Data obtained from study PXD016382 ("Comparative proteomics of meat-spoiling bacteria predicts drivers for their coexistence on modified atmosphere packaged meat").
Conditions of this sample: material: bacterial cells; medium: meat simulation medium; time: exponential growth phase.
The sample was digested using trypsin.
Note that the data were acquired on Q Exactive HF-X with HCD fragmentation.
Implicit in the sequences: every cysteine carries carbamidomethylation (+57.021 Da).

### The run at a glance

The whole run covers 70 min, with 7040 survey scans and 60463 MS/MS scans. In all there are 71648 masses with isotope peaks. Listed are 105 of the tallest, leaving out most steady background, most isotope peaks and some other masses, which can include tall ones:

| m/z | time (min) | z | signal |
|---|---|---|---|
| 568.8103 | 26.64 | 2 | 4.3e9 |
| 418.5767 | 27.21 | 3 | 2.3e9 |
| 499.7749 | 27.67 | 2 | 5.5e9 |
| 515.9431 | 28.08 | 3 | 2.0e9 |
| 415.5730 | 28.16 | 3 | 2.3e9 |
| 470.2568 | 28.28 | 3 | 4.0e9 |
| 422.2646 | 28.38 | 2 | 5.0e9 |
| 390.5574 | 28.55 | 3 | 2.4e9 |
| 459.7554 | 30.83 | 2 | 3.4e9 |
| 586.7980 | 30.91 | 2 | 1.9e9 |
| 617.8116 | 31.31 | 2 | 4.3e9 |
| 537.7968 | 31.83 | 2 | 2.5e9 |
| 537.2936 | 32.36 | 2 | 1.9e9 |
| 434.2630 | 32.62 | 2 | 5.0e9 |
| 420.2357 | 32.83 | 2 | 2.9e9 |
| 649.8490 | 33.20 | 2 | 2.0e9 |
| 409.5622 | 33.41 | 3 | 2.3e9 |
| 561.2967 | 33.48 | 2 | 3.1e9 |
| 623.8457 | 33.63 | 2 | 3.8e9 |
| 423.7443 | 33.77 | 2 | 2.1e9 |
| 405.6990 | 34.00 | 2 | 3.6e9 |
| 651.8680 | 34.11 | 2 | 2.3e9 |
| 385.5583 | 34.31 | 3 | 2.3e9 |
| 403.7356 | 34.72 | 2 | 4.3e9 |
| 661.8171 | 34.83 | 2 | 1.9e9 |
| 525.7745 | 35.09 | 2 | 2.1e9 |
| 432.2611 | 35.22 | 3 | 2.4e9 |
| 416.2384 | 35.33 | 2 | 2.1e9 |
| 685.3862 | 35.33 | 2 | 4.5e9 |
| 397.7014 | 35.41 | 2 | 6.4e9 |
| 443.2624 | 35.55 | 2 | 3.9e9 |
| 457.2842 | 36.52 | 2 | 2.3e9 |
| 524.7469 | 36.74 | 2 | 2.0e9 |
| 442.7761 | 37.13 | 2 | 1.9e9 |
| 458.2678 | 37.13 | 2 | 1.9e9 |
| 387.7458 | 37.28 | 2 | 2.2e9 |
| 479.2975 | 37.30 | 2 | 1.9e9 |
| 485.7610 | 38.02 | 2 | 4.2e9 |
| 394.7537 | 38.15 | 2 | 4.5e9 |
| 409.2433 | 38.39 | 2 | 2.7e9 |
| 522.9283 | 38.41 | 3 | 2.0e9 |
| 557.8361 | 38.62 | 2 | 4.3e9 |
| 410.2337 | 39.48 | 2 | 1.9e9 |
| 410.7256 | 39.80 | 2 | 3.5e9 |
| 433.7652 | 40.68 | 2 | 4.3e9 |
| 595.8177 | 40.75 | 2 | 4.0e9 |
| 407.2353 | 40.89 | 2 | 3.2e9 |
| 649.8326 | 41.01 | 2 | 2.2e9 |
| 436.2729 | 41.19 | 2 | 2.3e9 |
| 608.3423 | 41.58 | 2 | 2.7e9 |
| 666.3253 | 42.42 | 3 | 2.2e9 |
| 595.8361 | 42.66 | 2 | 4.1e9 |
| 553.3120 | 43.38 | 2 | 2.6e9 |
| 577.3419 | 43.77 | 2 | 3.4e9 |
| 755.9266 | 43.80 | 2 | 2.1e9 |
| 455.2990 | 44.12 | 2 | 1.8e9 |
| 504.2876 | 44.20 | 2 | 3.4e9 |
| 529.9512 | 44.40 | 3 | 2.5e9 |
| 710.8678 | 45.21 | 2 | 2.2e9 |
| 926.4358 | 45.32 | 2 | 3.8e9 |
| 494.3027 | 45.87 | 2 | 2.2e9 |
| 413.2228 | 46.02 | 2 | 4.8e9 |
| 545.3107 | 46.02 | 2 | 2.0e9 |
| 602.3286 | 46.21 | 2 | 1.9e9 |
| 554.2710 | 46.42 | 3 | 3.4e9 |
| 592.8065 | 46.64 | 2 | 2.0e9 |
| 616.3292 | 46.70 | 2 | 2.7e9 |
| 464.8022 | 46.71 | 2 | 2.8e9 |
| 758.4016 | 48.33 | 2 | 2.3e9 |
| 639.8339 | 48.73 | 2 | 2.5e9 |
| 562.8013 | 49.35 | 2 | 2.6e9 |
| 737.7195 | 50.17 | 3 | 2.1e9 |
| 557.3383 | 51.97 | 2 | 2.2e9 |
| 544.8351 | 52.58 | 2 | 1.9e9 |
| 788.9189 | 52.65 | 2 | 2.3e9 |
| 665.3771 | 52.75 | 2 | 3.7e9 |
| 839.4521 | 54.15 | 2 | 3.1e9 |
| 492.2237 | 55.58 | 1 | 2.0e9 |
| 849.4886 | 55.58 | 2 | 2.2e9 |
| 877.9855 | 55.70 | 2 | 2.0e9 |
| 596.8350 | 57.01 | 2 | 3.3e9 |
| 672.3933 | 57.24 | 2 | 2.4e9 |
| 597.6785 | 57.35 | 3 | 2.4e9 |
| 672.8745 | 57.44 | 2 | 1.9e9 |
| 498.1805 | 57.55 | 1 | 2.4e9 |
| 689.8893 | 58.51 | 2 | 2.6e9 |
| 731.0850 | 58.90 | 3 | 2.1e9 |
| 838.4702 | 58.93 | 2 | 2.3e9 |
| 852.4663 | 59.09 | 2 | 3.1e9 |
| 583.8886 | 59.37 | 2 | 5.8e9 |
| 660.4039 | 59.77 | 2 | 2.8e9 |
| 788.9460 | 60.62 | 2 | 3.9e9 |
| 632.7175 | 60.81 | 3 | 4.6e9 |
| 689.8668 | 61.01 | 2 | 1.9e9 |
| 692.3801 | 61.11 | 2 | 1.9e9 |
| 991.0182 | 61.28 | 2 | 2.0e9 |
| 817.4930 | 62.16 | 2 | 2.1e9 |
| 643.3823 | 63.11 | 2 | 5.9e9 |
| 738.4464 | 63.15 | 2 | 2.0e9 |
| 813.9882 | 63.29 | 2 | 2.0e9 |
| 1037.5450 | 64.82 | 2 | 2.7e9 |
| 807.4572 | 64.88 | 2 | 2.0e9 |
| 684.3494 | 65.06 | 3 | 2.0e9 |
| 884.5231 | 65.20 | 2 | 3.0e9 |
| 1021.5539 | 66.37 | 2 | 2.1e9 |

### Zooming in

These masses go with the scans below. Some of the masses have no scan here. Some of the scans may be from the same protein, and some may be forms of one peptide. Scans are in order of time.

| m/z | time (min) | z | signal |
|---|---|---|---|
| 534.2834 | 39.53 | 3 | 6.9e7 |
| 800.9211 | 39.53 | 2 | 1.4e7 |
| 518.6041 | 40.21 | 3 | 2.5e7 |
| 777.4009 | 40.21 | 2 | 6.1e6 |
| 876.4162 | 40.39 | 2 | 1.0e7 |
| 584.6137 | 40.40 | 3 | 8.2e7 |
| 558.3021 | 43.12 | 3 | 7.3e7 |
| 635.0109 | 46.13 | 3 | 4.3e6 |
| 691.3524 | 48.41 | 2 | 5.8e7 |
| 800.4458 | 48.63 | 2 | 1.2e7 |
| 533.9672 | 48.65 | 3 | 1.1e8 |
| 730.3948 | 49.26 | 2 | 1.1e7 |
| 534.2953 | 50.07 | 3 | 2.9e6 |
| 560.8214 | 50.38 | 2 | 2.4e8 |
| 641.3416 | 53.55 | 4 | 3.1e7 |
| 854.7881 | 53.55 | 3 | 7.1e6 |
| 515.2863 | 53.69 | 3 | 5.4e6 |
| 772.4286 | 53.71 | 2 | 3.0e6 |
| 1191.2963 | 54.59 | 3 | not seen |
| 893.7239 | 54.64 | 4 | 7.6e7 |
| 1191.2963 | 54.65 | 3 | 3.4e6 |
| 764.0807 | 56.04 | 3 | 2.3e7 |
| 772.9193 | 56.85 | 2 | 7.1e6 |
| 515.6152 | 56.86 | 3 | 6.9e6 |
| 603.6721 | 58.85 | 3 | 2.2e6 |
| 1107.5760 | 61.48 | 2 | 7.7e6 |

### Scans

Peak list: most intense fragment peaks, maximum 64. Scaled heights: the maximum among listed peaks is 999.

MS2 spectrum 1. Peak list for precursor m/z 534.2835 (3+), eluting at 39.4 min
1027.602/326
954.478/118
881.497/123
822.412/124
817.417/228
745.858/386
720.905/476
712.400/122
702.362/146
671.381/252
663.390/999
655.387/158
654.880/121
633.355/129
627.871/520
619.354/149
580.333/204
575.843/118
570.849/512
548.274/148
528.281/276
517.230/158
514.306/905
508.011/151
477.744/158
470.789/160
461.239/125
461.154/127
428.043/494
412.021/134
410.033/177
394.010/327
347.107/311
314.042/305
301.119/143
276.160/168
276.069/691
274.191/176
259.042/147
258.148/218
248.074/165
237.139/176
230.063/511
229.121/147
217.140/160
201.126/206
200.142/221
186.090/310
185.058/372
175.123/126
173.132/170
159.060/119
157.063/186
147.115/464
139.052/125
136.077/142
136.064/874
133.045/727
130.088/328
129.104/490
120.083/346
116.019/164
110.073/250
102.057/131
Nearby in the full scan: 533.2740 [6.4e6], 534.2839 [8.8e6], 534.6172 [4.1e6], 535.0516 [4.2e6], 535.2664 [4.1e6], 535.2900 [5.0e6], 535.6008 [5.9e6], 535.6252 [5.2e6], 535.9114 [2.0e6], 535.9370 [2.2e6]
Peak annotations: 147.115 [y1]; 276.160 [y2]; 461.239 [y4]; 671.381 [y6]; 470.789 [y8++]; 1027.602 [y9]; 514.306 [y9++]; 570.849 [y10++]; 627.871 [y11++]; 663.390 [y12++]; 720.905 [y13++]; 276.069 [b2]; 347.107 [b3]; 461.154 [b4]; 129.104 [y1-H2O]; 130.088 [y1-NH3]; 258.148 [y2-H2O]; 619.354 [y11-NH3++]; 654.880 [y12-NH3++]; 133.045 [a1]; 248.074 [a2]; 528.281 [parent-H2O+++]; 173.132 [IS-CO internal]; 186.090 [AN internal]; 201.126 [IS internal]; 301.119 [DAN internal]; 102.057 [immonium E]; 655.387 [y12-NH3++ isotope]
Peptide: CDANISIRPLGQEK (prob. 0.99)

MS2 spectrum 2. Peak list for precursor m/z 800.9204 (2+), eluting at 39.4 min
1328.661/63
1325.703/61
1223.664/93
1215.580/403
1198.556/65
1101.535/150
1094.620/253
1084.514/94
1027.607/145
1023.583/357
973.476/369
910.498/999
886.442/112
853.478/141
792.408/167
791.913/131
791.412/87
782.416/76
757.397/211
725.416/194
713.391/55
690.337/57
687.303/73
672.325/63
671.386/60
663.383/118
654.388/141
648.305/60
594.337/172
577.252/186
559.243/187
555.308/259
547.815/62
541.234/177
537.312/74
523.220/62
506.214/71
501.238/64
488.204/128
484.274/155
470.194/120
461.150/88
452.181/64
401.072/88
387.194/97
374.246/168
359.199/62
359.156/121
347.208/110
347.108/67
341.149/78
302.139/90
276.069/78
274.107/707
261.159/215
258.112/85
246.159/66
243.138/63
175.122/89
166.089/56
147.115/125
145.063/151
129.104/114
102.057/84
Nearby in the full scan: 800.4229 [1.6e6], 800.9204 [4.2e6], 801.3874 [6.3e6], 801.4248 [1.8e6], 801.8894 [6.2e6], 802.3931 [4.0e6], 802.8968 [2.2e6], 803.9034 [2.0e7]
The same neutral mass as scan 1, at another charge and at about the same time. The peaks in common include that scan's b2, b3, b4, y1, y6, y9 and y12++.
Peak annotations: 147.115 [y1]; 671.386 [y6]; 1027.607 [y9]; 663.383 [y12++]; 276.069 [b2]; 347.108 [b3]; 461.150 [b4]; 129.104 [y1-H2O]; 387.194 [y3-NH3]; 654.388 [y12-H2O++]; 791.913 [parent-H2O++]; 792.408 [parent-NH3++]; 102.057 [immonium E]
Peptide: CDANISIRPLGQEK (prob. 0.90)
Likely co-fragmented peptide: SGEINQSEYGYLNK [z=2] - 145.063 [b2]; 261.159 [y2]; 274.107 [b3]; 374.246 [y3]; 501.238 [b5]; 537.312 [y4]; 594.337 [y5]; 757.397 [y6]; 886.442 [y7]; 973.476 [y8]; 1101.535 [y9]; 1215.580 [y10]; 1328.661 [y11]

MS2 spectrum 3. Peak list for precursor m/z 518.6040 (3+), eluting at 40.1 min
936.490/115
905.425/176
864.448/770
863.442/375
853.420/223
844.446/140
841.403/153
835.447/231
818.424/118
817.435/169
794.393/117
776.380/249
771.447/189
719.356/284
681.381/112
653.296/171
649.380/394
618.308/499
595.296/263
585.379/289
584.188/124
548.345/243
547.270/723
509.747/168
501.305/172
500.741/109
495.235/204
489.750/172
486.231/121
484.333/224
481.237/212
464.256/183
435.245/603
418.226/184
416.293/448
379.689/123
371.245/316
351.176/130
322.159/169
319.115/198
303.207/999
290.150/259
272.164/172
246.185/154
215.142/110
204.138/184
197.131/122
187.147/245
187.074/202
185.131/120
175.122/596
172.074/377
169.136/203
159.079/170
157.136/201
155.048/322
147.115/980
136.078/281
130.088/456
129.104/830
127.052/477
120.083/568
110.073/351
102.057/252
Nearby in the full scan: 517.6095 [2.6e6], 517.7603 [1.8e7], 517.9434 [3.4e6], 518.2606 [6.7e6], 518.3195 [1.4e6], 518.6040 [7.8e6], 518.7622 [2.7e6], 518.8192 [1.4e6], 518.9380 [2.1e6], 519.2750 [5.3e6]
Peak annotations: 175.122 [y1]; 322.159 [y2]; 435.245 [y3]; 649.380 [y5]; 835.447 [y7]; 936.490 [y8]; 418.226 [b3]; 547.270 [b4]; 618.308 [b5]; 719.356 [b6]; 776.380 [b7]; 905.425 [b8]; 371.245 [y3-CH4SO]; 484.333 [y4-CH4SO]; 585.379 [y5-CH4SO]; 771.447 [y7-CH4SO]; 817.435 [y7-H2O]; 818.424 [y7-NH3]; 351.176 [b6-H2O++]; 379.689 [b7-H2O++]; 102.057 [immonium E]; 120.083 [immonium F]
Peptide: RFNEATGETLLM[+15.9949]R (prob. 0.99)
Likely co-fragmented peptide: QRIPEGYIMTSTR [z=3] - 464.256 [y4]; 595.296 [y5]; 681.381 [b6]; 844.446 [b7]

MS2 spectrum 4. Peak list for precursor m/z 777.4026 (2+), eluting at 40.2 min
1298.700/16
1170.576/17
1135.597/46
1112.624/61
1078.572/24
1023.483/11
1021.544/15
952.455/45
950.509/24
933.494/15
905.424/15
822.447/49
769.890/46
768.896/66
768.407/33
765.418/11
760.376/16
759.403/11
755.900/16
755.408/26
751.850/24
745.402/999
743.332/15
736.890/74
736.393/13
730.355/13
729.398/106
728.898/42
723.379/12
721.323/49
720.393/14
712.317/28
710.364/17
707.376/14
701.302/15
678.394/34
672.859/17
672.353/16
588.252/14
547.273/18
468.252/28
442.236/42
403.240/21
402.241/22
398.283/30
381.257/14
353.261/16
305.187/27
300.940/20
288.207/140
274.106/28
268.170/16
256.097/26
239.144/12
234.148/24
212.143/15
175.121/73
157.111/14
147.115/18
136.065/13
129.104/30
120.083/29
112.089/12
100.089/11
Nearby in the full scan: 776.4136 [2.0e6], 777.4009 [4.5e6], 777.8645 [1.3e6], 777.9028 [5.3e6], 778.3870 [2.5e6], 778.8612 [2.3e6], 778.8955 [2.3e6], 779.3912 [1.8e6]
The same neutral mass as scan 3, in a different charge state and at about the same time. The peaks in common include that scan's b4, b8 and y1.
Peak annotations: 175.121 [y1]; 547.273 [b4]; 905.424 [b8]; 120.083 [immonium F]
Peptide: RFNEATGETLLM[+15.9949]R (prob. 0.90)

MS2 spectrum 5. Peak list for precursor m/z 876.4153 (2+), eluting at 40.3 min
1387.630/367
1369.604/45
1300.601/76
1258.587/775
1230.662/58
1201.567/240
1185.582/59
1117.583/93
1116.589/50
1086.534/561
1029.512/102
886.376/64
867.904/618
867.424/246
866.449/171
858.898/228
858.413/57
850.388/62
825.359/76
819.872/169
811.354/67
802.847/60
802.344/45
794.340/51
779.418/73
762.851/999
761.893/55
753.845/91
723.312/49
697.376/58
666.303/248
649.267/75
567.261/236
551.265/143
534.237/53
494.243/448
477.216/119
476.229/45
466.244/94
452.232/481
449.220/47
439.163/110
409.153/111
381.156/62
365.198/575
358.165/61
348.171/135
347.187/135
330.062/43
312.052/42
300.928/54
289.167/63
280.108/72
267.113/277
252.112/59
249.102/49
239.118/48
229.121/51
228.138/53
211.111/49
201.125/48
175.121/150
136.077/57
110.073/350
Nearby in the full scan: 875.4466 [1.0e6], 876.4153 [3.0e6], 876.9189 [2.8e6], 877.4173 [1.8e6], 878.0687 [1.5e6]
Peak annotations: 175.121 [y1]; 289.167 [y2]; 452.232 [y3]; 567.261 [y4]; 779.418 [y6]; 866.449 [y7]; 1029.512 [y8]; 1086.534 [y9]; 1201.567 [y10]; 1258.587 [y11]; 1387.630 [y12]; 762.851 [y13++]; 819.872 [y14++]; 228.138 [b2]; 365.198 [b3]; 494.243 [b4]; 551.265 [b5]; 723.312 [b7]; 886.376 [b8]; 1300.601 [b12]; 753.845 [y13-H2O++]; 811.354 [y14-NH3++]; 211.111 [b2-NH3]; 347.187 [b3-H2O]; 348.171 [b3-NH3]; 476.229 [b4-H2O]; 477.216 [b4-NH3]; 534.237 [b5-NH3]; 649.267 [b6-NH3]; 466.244 [a4]; 867.904 [parent-NH3++]; 201.125 [SL internal]; 239.118 [HE-CO internal]; 249.102 [HE-H2O internal]; 252.112 [NH internal]; 267.113 [HE internal]; 381.156 [NHE internal]; 439.163 [HEGN[+0.9840] internal]; 110.073 [immonium H]; 136.077 [immonium Y]
Peptide: LNHEGN[+0.9840]GYSLVDYNR (prob. 0.99)

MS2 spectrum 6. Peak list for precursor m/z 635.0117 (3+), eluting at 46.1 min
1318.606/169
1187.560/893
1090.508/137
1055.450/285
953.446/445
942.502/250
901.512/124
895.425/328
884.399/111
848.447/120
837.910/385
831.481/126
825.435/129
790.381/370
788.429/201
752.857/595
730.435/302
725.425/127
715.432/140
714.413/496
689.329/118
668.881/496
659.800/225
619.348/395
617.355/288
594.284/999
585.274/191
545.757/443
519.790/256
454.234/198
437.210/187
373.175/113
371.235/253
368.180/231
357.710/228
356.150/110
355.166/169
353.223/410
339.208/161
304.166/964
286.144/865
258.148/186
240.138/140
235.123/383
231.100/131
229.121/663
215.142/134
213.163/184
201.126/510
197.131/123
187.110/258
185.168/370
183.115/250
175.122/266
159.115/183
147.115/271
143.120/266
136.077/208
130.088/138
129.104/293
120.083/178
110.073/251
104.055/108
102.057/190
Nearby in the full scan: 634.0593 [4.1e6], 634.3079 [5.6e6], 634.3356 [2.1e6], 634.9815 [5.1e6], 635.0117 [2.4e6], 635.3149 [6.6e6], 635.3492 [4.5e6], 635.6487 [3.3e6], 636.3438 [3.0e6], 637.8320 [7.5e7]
Peak annotations: 147.115 [y1]; 617.355 [y5]; 714.413 [y6]; 357.710 [y6++]; 942.502 [y9]; 730.435 [b6]; 831.481 [b7]; 129.104 [y1-H2O]; 130.088 [y1-NH3]; 102.057 [immonium E]; 120.083 [immonium F]
Peptide: VFRDVITEGGNPEEIVK isolated at M+1 (prob. 0.90)

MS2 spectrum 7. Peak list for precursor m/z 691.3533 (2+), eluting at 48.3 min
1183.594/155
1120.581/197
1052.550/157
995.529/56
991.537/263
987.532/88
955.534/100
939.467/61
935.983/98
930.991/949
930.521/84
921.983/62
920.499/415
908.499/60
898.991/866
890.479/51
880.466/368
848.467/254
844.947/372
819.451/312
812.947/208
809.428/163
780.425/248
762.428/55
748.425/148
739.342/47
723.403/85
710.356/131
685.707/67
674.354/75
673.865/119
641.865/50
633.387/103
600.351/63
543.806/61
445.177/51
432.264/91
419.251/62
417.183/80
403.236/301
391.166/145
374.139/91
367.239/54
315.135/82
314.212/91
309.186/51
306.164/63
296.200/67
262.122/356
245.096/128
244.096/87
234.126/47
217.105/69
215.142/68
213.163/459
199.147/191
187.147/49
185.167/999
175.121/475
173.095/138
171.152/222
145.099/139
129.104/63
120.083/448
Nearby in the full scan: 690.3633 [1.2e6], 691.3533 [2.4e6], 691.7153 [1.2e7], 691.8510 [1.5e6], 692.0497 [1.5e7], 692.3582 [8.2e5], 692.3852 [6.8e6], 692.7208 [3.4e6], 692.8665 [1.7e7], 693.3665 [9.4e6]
Peak annotations: 175.121 [y1]; 306.164 [y2]; 419.251 [y3]; 633.387 [y5]; 762.428 [y6]; 819.451 [y7]; 920.499 [y8]; 991.537 [y9]; 1120.581 [y10]; 262.122 [b2]; 391.166 [b3]; 245.096 [b2-NH3]; 374.139 [b3-NH3]; 445.177 [b4-NH3]; 234.126 [a2]; 315.135 [NEA internal]; 120.083 [immonium F]
Peptide: FNEATGETLLMR (prob. 0.99)
Likely co-fragmented peptide: VVMGSVVYDGSLR [z=2] - 199.147 [b2]; 432.264 [y4]; 710.356 [y6]; 809.428 [y7]; 908.499 [y8]; 995.529 [y9]; 1052.550 [y10]; 1183.594 [y11]

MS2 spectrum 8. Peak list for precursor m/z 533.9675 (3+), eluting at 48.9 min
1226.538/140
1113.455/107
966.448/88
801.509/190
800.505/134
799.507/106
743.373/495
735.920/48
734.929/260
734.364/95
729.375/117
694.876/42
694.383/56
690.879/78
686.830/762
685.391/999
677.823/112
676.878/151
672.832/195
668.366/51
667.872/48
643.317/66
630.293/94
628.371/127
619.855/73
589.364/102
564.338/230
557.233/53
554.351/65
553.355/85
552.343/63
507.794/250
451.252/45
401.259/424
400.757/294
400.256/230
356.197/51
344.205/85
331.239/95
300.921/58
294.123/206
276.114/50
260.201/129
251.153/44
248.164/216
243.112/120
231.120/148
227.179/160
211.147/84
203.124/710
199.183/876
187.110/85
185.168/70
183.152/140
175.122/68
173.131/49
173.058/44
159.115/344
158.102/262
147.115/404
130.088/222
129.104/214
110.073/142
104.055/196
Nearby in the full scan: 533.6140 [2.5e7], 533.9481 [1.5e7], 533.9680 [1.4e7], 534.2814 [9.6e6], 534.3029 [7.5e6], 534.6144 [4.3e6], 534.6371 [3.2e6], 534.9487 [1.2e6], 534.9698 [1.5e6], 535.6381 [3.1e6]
Peak annotations: 175.122 [y1]; 344.205 [y5++]; 451.252 [y7++]; 507.794 [y8++]; 564.338 [y9++]; 628.371 [y10++]; 685.391 [y11++]; 734.929 [y12++]; 231.120 [b2]; 619.855 [y10-NH3++]; 676.878 [y11-NH3++]; 203.124 [a2]; 356.197 [NQI internal]; 104.055 [immonium M]
Peptide: MVNQIIVDELNRR (prob. 0.99)

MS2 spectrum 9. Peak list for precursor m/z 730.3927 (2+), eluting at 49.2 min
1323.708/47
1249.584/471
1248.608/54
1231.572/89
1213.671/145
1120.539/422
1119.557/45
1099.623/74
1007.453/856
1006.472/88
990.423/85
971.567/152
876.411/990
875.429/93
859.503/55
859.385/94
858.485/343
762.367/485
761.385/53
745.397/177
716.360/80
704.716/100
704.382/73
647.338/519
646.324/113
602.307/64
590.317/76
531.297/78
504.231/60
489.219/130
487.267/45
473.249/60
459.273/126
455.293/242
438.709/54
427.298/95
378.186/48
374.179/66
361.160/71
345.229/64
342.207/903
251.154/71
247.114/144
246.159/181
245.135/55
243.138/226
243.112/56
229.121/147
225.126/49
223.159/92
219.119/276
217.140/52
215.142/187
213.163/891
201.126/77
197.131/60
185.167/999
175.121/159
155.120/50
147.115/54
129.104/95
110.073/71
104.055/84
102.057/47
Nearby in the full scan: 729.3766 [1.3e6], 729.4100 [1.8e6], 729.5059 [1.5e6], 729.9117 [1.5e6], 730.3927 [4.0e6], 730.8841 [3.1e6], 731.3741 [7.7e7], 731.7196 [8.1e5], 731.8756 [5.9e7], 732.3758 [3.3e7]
Peak annotations: 175.121 [y1]; 531.297 [y4]; 646.324 [y5]; 745.397 [y6]; 858.485 [y7]; 971.567 [y8]; 1099.623 [y9]; 1213.671 [y10]; 247.114 [b2]; 361.160 [b3]; 489.219 [b4]; 602.307 [b5]; 219.119 [a2]; 102.057 [immonium E]; 104.055 [immonium M]
Peptide: M[+15.9949]VNQIIVDELNR (prob. 0.99)
Likely co-fragmented peptide: LVELMNNGMNVAR [z=2] - 213.163 [b2]; 246.159 [y2]; 342.207 [b3]; 345.229 [y3]; 455.293 [b4]; 459.273 [y4]; 590.317 [y5]; 647.338 [y6]; 761.385 [y7]; 875.429 [y8]; 1006.472 [y9]; 1119.557 [y10]; 1248.608 [y11]

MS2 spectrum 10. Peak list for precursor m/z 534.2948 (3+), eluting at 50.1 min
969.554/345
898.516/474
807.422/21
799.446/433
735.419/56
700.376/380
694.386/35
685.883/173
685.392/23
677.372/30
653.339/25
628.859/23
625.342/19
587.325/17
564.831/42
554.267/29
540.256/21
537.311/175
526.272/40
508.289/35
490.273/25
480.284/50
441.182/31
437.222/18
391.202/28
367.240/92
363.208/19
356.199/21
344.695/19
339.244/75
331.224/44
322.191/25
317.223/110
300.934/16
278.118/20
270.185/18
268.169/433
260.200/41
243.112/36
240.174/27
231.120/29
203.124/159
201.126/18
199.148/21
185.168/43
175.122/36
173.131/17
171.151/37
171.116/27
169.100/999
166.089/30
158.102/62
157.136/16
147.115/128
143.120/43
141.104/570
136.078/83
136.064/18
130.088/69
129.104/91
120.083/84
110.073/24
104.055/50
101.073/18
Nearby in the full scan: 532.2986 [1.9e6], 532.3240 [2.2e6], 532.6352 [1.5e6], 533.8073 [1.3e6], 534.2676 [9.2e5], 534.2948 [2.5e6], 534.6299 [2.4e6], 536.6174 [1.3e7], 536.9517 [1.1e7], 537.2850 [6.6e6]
Relative to scan 8, this peptide measures about 0.98 Da heavier. The peaks in common include that scan's b2 and y1. Shifted by that mass, divided by the ion's charge: that scan's y5++ to 344.695, y8++ to 508.289, y9++ to 564.831, y10++ to 628.859, y11++ to 685.883.
Peak annotations: 175.122 [y1]; 331.224 [y2]; 344.695 [y5++]; 508.289 [y8++]; 564.831 [y9++]; 628.859 [y10++]; 685.883 [y11++]; 735.419 [y12++]; 231.120 [b2]; 677.372 [y11-NH3++]; 203.124 [a2]; 101.073 [immonium Q]; 104.055 [immonium M]
Peptide: MVNQIIVDELN[+0.9840]RR (prob. 0.85); anything else (prob. 0.15)

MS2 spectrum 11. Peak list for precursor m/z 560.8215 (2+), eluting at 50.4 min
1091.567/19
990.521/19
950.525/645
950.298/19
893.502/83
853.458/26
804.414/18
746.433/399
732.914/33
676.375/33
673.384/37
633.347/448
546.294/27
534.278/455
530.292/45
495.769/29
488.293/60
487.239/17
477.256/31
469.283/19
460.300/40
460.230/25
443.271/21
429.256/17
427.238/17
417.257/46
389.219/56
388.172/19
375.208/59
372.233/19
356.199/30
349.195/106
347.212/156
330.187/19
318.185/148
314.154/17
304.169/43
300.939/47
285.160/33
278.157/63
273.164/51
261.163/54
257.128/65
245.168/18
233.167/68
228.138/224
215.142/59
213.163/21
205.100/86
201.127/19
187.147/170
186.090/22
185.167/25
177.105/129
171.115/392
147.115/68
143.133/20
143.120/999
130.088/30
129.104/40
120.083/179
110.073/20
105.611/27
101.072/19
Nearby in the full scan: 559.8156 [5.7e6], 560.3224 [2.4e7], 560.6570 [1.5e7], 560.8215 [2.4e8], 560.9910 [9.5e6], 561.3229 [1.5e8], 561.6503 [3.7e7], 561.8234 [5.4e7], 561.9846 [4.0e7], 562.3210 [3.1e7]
Peak annotations: 147.115 [y1]; 278.157 [y2]; 349.195 [y3]; 477.256 [y4]; 534.278 [y5]; 633.347 [y6]; 746.433 [y7]; 893.502 [y8]; 950.525 [y9]; 171.115 [b2]; 228.138 [b3]; 375.208 [b4]; 488.293 [b5]; 129.104 [y1-H2O]; 130.088 [y1-NH3]; 460.230 [y4-NH3]; 143.120 [a2]; 347.212 [a4]; 460.300 [a5]; 177.105 [GF-CO internal]; 185.167 [LV-CO internal]; 186.090 [GQ internal]; 205.100 [GF internal]; 213.163 [LV internal]; 233.167 [FL-CO internal]; 257.128 [GQA internal]; 261.163 [FL internal]; 285.160 [VGQ internal]; 304.169 [VGF internal]; 318.185 [GFL internal]; 356.199 [VGQA internal]; 388.172 [GQAM internal]; 417.257 [VGFL internal]; 101.072 [immonium Q]; 120.083 [immonium F]
Peptide: AVGFLVGQAMK (prob. 0.99)

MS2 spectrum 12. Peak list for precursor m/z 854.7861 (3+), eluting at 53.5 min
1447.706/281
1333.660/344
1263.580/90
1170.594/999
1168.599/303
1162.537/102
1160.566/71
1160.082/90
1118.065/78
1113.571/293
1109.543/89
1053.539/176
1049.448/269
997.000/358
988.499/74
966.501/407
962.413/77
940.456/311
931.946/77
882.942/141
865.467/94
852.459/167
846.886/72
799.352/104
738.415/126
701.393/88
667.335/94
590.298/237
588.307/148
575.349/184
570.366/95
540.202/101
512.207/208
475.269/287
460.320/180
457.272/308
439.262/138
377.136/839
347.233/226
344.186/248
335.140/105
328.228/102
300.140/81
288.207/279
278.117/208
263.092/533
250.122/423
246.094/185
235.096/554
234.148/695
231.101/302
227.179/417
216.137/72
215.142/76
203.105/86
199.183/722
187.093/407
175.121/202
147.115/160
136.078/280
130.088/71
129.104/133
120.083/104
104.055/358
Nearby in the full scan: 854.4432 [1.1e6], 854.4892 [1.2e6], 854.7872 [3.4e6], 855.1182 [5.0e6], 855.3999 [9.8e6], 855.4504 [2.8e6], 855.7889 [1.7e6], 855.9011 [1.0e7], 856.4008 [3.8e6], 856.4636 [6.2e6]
Peak annotations: 175.121 [y1]; 475.269 [y4]; 590.298 [y5]; 865.467 [y7]; 1109.543 [y9]; 882.942 [y15++]; 940.456 [y16++]; 997.000 [y17++]; 1053.539 [y18++]; 1118.065 [y19++]; 1168.599 [y20++]; 227.179 [b2]; 328.228 [b3]; 457.272 [b4]; 931.946 [y16-NH3++]; 1160.082 [y20-NH3++]; 439.262 [b4-H2O]; 199.183 [a2]; 344.186 [ITE internal]; 120.083 [immonium F]
Peptide: IITEIIDNNLQSVEDFKN[+0.9840]GKDR (prob. 0.99)

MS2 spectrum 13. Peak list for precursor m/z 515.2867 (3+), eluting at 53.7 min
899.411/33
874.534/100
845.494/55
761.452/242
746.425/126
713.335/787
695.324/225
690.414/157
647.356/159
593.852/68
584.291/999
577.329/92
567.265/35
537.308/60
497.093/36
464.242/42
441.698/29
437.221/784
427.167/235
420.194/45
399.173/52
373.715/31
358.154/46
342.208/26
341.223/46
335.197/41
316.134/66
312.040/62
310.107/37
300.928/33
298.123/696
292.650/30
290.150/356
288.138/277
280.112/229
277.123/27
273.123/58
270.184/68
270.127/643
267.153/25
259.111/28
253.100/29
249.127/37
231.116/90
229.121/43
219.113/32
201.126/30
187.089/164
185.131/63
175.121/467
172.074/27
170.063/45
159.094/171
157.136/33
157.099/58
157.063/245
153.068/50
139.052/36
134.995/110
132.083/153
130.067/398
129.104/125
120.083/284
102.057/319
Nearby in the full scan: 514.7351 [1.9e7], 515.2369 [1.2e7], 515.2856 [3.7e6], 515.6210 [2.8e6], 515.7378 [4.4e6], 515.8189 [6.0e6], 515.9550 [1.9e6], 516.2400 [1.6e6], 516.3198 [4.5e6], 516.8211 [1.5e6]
Peak annotations: 175.121 [y1]; 647.356 [y6]; 746.425 [y7]; 373.715 [y7++]; 845.494 [y8]; 537.308 [y10++]; 593.852 [y11++]; 172.074 [b2]; 358.154 [b3]; 102.057 [immonium E]; 159.094 [immonium W]
Peptide: NGWIDIVVGGETKR (prob. 0.90)
Likely co-fragmented peptide: GVIALLESTK [z=2] - 157.099 [b2]; 270.184 [b3]; 335.197 [y3]; 341.223 [b4]; 464.242 [y4]; 577.329 [y5]; 690.414 [y6]; 761.452 [y7]; 874.534 [y8]

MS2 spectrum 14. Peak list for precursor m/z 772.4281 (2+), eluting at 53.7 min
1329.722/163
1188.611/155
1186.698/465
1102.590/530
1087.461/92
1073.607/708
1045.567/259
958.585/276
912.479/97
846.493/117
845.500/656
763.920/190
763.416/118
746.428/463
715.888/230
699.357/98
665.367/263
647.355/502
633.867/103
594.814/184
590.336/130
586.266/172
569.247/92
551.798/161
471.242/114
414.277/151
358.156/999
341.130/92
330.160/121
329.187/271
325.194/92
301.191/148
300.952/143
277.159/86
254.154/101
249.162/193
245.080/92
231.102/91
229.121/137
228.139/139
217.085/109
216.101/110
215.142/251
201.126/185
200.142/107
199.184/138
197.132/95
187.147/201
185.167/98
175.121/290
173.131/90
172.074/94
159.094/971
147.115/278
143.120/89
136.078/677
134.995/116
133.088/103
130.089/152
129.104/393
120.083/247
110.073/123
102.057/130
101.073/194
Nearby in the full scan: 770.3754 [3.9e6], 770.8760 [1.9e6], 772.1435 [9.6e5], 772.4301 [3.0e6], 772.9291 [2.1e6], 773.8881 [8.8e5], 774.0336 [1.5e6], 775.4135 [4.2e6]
The same neutral mass as scan 13, in a different charge state and at about the same time. Shared peaks include scan 13's b2, b3, y1, y6, y7 and y8.
Peak annotations: 175.121 [y1]; 590.336 [y5]; 647.355 [y6]; 746.428 [y7]; 845.500 [y8]; 958.585 [y9]; 1073.607 [y10]; 1186.698 [y11]; 172.074 [b2]; 358.156 [b3]; 471.242 [b4]; 586.266 [b5]; 699.357 [b6]; 341.130 [b3-NH3]; 569.247 [b5-NH3]; 330.160 [a3]; 763.416 [parent-H2O++]; 763.920 [parent-NH3++]; 201.126 [ID-CO internal]; 229.121 [ID internal]; 231.102 [ET internal]; 102.057 [immonium E]; 159.094 [immonium W]
Peptide: NGWIDIVVGGETKR (prob. 0.99)

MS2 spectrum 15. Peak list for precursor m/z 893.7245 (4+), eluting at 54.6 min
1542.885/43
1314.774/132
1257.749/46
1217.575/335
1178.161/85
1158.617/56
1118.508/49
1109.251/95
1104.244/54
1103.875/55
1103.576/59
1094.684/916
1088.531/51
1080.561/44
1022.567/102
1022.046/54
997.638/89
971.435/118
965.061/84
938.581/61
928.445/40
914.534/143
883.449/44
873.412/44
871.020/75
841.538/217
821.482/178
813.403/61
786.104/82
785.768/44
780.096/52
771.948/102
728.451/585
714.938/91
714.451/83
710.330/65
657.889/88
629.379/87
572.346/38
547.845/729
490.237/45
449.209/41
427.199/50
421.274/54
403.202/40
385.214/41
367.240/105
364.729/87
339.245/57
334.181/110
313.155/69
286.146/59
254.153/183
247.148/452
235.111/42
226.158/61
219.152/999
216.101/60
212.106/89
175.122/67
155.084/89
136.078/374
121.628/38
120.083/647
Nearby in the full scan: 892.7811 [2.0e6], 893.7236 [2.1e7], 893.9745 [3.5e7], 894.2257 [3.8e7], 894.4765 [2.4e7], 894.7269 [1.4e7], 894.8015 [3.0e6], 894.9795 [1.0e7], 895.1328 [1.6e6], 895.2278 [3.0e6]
Peak annotations: 175.122 [y1]; 728.451 [y6]; 364.729 [y6++]; 841.538 [y7]; 421.274 [y7++]; 997.638 [y9]; 1094.684 [y10]; 547.845 [y10++]; 1257.749 [y11]; 629.379 [y11++]; 1314.774 [y12]; 657.889 [y12++]; 1542.885 [y14]; 771.948 [y14++]; 821.482 [y15++]; 871.020 [y16++]; 914.534 [y17++]; 965.061 [y18++]; 1178.161 [y22++]; 785.768 [y22+++]; 1109.251 [y32+++]; 247.148 [b2]; 334.181 [b3]; 813.403 [b8]; 1088.531 [b11]; 1217.575 [b12]; 403.202 [b4-H2O]; 490.237 [b5-H2O]; 219.152 [a2]; 155.084 [PG internal]; 212.106 [PN internal]; 216.101 [NT internal]; 235.111 [FS internal]; 254.153 [PGV internal]; 286.146 [DLG internal]; 313.155 [PNT internal]; 367.240 [PGVL internal]; 385.214 [VDLG internal]; 427.199 [PNTN internal]; 449.209 [DLGY internal]; 120.083 [immonium F]; 136.078 [immonium Y]; 786.104 [y22+++ isotope]
Peptide: VFSSSPAHFGAEPNTNTSVVDLGYPGVLPTLNKR (prob. 0.99)

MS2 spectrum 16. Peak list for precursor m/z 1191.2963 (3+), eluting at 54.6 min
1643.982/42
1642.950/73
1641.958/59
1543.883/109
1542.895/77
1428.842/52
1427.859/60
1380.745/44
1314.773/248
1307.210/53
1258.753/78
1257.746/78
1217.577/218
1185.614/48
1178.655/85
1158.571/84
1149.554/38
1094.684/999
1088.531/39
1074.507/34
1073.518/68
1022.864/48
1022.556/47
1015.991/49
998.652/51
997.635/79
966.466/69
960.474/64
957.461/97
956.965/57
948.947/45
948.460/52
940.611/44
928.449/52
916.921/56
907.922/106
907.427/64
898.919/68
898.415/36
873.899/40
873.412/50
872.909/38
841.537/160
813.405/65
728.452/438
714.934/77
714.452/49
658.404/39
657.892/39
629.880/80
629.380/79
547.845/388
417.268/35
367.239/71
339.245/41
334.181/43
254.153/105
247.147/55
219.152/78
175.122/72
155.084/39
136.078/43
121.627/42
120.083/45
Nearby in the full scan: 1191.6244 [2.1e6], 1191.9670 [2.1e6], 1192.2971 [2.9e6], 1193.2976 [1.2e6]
Same neutral mass as scan 15, at another charge and at about the same time. Recurring here: scan 15's y9, y10, y10++, y11, y11++, y12, y12++ and y14.
Peak annotations: 175.122 [y1]; 417.268 [y3]; 728.452 [y6]; 841.537 [y7]; 940.611 [y8]; 997.635 [y9]; 1094.684 [y10]; 547.845 [y10++]; 1257.746 [y11]; 629.380 [y11++]; 1314.773 [y12]; 657.892 [y12++]; 1427.859 [y13]; 1542.895 [y14]; 1641.958 [y15]; 247.147 [b2]; 334.181 [b3]; 813.405 [b8]; 960.474 [b9]; 1088.531 [b11]; 1217.577 [b12]; 872.909 [b17++]; 907.427 [b18-H2O++]; 907.922 [b18-NH3++]; 956.965 [b19-H2O++]; 957.461 [b19-NH3++]; 1149.554 [b23-NH3++]; 219.152 [a2]; 1185.614 [parent-NH3+++]; 155.084 [PG internal]; 254.153 [PGV internal]; 367.239 [PGVL internal]; 120.083 [immonium F]; 136.078 [immonium Y]; 629.880 [y11++ isotope]; 873.412 [b17++ isotope]; 1258.753 [y11 isotope]; 1642.950 [y15 isotope]
Peptide: VFSSSPAHFGAEPNTNTSVVDLGYPGVLPTLNKR (prob. 0.99)

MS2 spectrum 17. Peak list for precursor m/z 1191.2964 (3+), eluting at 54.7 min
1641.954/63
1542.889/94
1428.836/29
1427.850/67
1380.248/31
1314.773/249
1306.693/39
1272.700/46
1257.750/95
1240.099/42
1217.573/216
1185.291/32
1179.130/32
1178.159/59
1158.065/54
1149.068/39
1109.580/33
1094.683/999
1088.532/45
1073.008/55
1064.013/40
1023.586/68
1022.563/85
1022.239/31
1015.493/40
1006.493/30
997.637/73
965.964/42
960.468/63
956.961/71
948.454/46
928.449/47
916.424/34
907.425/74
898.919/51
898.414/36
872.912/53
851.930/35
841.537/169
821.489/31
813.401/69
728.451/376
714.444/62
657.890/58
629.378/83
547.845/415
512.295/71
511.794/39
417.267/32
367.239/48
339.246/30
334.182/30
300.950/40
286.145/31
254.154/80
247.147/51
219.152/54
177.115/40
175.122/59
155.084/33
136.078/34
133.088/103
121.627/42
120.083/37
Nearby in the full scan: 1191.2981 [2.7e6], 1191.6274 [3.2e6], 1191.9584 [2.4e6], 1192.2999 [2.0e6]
Same precursor as scan 16 and at about the same time. Recurring here: that scan's y10++, y11, y11++, y12, y12++, y13, y14 and y15.
Peak annotations: 175.122 [y1]; 417.267 [y3]; 728.451 [y6]; 841.537 [y7]; 997.637 [y9]; 1094.683 [y10]; 547.845 [y10++]; 1257.750 [y11]; 629.378 [y11++]; 1314.773 [y12]; 657.890 [y12++]; 1427.850 [y13]; 1542.889 [y14]; 1641.954 [y15]; 821.489 [y15++]; 1178.159 [y22++]; 1306.693 [y25++]; 1380.248 [y26++]; 247.147 [b2]; 334.182 [b3]; 813.401 [b8]; 960.468 [b9]; 1088.532 [b11]; 1217.573 [b12]; 872.912 [b17++]; 916.424 [b18++]; 965.964 [b19++]; 1015.493 [b20++]; 1073.008 [b21++]; 1158.065 [b23++]; 907.425 [b18-H2O++]; 956.961 [b19-H2O++]; 1006.493 [b20-H2O++]; 1064.013 [b21-H2O++]; 1149.068 [b23-H2O++]; 219.152 [a2]; 1185.291 [parent-H2O+++]; 155.084 [PG internal]; 254.154 [PGV internal]; 286.145 [DLG internal]; 367.239 [PGVL internal]; 120.083 [immonium F]; 136.078 [immonium Y]
Peptide: VFSSSPAHFGAEPNTNTSVVDLGYPGVLPTLNKR (prob. 0.99)

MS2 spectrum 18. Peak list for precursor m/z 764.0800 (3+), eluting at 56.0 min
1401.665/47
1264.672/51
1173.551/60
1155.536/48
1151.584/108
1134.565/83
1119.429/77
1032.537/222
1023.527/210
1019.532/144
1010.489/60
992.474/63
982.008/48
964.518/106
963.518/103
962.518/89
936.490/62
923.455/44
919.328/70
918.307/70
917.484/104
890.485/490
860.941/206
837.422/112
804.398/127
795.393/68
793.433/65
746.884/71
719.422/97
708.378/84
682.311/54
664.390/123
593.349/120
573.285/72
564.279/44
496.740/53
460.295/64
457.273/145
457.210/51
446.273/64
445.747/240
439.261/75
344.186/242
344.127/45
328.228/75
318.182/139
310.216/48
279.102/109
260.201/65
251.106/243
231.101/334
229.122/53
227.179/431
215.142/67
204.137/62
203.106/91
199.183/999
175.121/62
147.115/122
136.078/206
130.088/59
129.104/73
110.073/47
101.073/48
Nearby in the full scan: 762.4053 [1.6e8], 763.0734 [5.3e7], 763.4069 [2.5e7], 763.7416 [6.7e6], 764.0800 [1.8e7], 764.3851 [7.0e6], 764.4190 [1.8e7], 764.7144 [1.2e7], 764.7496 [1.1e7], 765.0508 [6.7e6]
Compared with scan 12, this peptide measures about 272.12 Da lighter. The peaks in common include that scan's b2, b3 and b4. Moved by the same mass, divided by the ion's charge: that scan's y5 to 318.182 (y3 here), y7 to 593.349 (y5 here), y9 to 837.422 (y7 here), y15++ to 746.884 (y13++ here), y16++ to 804.398 (y14++ here).
Peak annotations: 147.115 [y1]; 204.137 [y2]; 318.182 [y3]; 593.349 [y5]; 708.378 [y6]; 837.422 [y7]; 936.490 [y8]; 1023.527 [y9]; 1151.584 [y10]; 1264.672 [y11]; 746.884 [y13++]; 804.398 [y14++]; 860.941 [y15++]; 917.484 [y16++]; 982.008 [y17++]; 1032.537 [y18++]; 227.179 [b2]; 328.228 [b3]; 457.273 [b4]; 129.104 [y1-H2O]; 130.088 [y1-NH3]; 1134.565 [y10-NH3]; 795.393 [y14-H2O++]; 310.216 [b3-H2O]; 439.261 [b4-H2O]; 199.183 [a2]; 203.106 [TE-CO internal]; 215.142 [IT internal]; 229.122 [ID internal]; 231.101 [TE internal]; 344.127 [DNN internal]; 344.186 [ITE internal]; 457.210 [IDNN internal]; 101.073 [immonium Q]
Peptide: IITEIIDNNLQSVEDFKNGK (prob. 0.99)
Likely co-fragmented peptide: MGDIGHAIQSYVEPEGFSVVR [z=3] - 175.121 [y1]; 460.295 [y4]; 664.390 [y6]; 682.311 [b7]; 793.433 [y7]; 890.485 [y8]; 923.455 [b9]; 1010.489 [b10]; 1019.532 [y9]; 1173.551 [b11]; 1401.665 [b13]

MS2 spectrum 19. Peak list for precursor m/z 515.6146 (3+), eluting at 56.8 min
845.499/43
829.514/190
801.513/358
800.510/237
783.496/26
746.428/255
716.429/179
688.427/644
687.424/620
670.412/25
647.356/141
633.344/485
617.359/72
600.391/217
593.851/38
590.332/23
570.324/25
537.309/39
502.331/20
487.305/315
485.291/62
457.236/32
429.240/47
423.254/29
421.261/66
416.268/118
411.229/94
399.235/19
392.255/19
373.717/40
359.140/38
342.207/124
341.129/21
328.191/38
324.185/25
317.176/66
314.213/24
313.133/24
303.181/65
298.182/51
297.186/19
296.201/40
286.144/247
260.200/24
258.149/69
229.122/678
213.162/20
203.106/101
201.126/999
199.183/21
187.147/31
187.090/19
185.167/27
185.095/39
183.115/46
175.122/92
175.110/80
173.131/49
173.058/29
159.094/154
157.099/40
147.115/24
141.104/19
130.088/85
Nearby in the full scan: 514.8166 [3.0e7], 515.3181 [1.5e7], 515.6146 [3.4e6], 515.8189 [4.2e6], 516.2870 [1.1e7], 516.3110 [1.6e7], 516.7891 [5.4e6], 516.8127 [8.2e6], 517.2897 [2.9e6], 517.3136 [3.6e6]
Compared with scan 14, the neutral mass is about 0.98 Da heavier. Recurring here: that scan's y1, y5, y6, y7 and y8. Moved by the same mass: that scan's b2 to 173.058, b3 to 359.140.
Peak annotations: 175.122 [y1]; 590.332 [y5]; 647.356 [y6]; 324.185 [y6++]; 746.428 [y7]; 373.717 [y7++]; 845.499 [y8]; 423.254 [y8++]; 537.309 [y10++]; 593.851 [y11++]; 173.058 [b2]; 359.140 [b3]; 341.129 [b3-H2O]; 159.094 [immonium W]
Peptide: N[+0.9840]GWIDIVVGGETKR (prob. 0.90)

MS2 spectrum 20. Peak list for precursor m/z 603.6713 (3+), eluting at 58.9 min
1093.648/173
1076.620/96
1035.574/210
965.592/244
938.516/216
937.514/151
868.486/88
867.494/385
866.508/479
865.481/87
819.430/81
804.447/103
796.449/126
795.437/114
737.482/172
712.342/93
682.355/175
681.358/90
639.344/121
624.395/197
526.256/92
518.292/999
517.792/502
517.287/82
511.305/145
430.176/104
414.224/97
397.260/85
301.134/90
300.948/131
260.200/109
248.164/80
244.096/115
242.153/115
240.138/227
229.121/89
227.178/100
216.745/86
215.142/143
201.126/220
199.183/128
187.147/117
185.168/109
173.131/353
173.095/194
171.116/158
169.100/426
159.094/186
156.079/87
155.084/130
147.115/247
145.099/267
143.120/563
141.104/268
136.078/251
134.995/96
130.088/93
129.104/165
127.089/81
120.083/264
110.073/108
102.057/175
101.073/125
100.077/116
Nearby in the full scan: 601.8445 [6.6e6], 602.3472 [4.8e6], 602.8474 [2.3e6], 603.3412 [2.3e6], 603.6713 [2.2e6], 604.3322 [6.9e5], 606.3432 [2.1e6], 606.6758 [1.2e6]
Peak annotations: 147.115 [y1]; 260.200 [y2]; 397.260 [y3]; 511.305 [y4]; 624.395 [y5]; 737.482 [y6]; 866.508 [y7]; 965.592 [y8]; 1093.648 [y9]; 173.095 [b2]; 129.104 [y1-H2O]; 130.088 [y1-NH3]; 1076.620 [y9-NH3]; 155.084 [b2-H2O]; 145.099 [a2]; 430.176 [ENW internal]; 101.073 [immonium Q]; 102.057 [immonium E]; 110.073 [immonium H]; 159.094 [immonium W]
Peptide: ATENWLQVEIINHLK isolated at M+1 (prob. 0.98)

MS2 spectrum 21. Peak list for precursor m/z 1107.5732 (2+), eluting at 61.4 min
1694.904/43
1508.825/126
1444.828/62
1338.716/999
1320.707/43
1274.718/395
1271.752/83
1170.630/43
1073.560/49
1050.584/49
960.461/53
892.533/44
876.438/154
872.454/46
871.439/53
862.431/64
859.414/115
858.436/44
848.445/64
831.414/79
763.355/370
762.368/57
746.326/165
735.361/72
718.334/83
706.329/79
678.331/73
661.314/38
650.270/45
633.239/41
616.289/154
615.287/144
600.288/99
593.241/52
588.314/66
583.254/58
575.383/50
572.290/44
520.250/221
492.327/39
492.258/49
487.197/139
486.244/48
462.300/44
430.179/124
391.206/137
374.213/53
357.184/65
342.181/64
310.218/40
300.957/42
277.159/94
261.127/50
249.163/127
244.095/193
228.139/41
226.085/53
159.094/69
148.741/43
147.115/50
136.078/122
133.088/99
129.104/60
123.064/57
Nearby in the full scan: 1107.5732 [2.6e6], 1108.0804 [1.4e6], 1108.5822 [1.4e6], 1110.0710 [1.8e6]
Peak annotations: 147.115 [y1]; 462.300 [y4]; 575.383 [y5]; 892.533 [y8]; 1170.630 [y10]; 1338.716 [y12]; 1508.825 [y14]; 1694.904 [y15]; 277.159 [b2]; 391.206 [b3]; 520.250 [b4]; 706.329 [b5]; 763.355 [b6]; 876.438 [b7]; 129.104 [y1-H2O]; 1274.718 [y12-CH4SO]; 1320.707 [y12-H2O]; 1444.828 [y14-CH4SO]; 746.326 [b6-NH3]; 858.436 [b7-H2O]; 859.414 [b7-NH3]; 249.163 [a2]; 678.331 [a5]; 735.361 [a6]; 848.445 [a7]; 226.085 [NE-H2O internal]; 228.139 [IN internal]; 244.095 [NE internal]; 357.184 [INE internal]; 430.179 [NEW internal]; 486.244 [EWGI internal]; 136.078 [immonium Y]; 159.094 [immonium W]
Peptide: YINEWGIPAYDAM[+15.9949]VLTLTK (prob. 0.99)

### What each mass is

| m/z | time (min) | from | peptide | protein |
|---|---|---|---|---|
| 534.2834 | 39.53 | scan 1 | CDANISIRPLGQEK | gatB |
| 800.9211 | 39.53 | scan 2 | CDANISIRPLGQEK | gatB |
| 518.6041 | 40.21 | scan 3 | RFNEATGETLLM[+15.9949]R | gatB |
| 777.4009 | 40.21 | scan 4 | RFNEATGETLLM[+15.9949]R | gatB |
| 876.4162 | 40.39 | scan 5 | LNHEGN[+0.9840]GYSLVDYNR | gatB |
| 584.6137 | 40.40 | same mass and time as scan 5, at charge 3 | LNHEGN[+0.9840]GYSLVDYNR | gatB |
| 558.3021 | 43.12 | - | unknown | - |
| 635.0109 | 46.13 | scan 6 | VFRDVITEGGNPEEIVK isolated at M+1 | gatB |
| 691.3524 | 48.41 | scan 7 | FNEATGETLLMR | gatB |
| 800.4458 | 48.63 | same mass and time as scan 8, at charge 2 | MVNQIIVDELNRR | gatB |
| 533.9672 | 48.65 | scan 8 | MVNQIIVDELNRR | gatB |
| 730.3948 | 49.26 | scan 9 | M[+15.9949]VNQIIVDELNR | gatB |
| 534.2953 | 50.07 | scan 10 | MVNQIIVDELN[+0.9840]RR | gatB |
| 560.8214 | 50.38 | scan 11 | AVGFLVGQAMK | gatB |
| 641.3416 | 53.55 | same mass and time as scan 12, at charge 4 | IITEIIDNNLQSVEDFKN[+0.9840]GKDR | gatB |
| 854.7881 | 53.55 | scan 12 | IITEIIDNNLQSVEDFKN[+0.9840]GKDR | gatB |
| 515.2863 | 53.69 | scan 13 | NGWIDIVVGGETKR | gatB |
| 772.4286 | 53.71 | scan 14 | NGWIDIVVGGETKR | gatB |
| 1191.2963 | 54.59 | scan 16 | VFSSSPAHFGAEPNTNTSVVDLGYPGVLPTLNKR | gatB |
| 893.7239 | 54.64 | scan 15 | VFSSSPAHFGAEPNTNTSVVDLGYPGVLPTLNKR | gatB |
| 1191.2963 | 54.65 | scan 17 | VFSSSPAHFGAEPNTNTSVVDLGYPGVLPTLNKR | gatB |
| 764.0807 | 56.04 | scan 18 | IITEIIDNNLQSVEDFKNGK | gatB |
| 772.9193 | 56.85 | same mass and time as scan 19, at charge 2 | N[+0.9840]GWIDIVVGGETKR | gatB |
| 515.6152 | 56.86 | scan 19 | N[+0.9840]GWIDIVVGGETKR | gatB |
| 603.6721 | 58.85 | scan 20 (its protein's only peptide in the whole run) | ATENWLQVEIINHLK isolated at M+1 | TetR/AcrR family transcriptional regulator (A0A1D2LYN6) (rests on one peptide) |
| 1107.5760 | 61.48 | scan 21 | YINEWGIPAYDAM[+15.9949]VLTLTK | gatB |

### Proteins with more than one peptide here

- Scans 1, 2, 3, 4, 5, 6, 7, 8, 9, 10, 11, 12, 13, 14, 15, 16, 17, 18, 19 and 21: 13 peptides of Aspartyl/glutamyl-tRNA(Asn/Gln) amidotransferase subunit B (gatB, A0A1D2LXJ6). These scans cover residues 21-54, 102-115, 130-144, 192-205, 248-260, 304-322, 390-406, 422-454 and 464-476 of its 476 residues.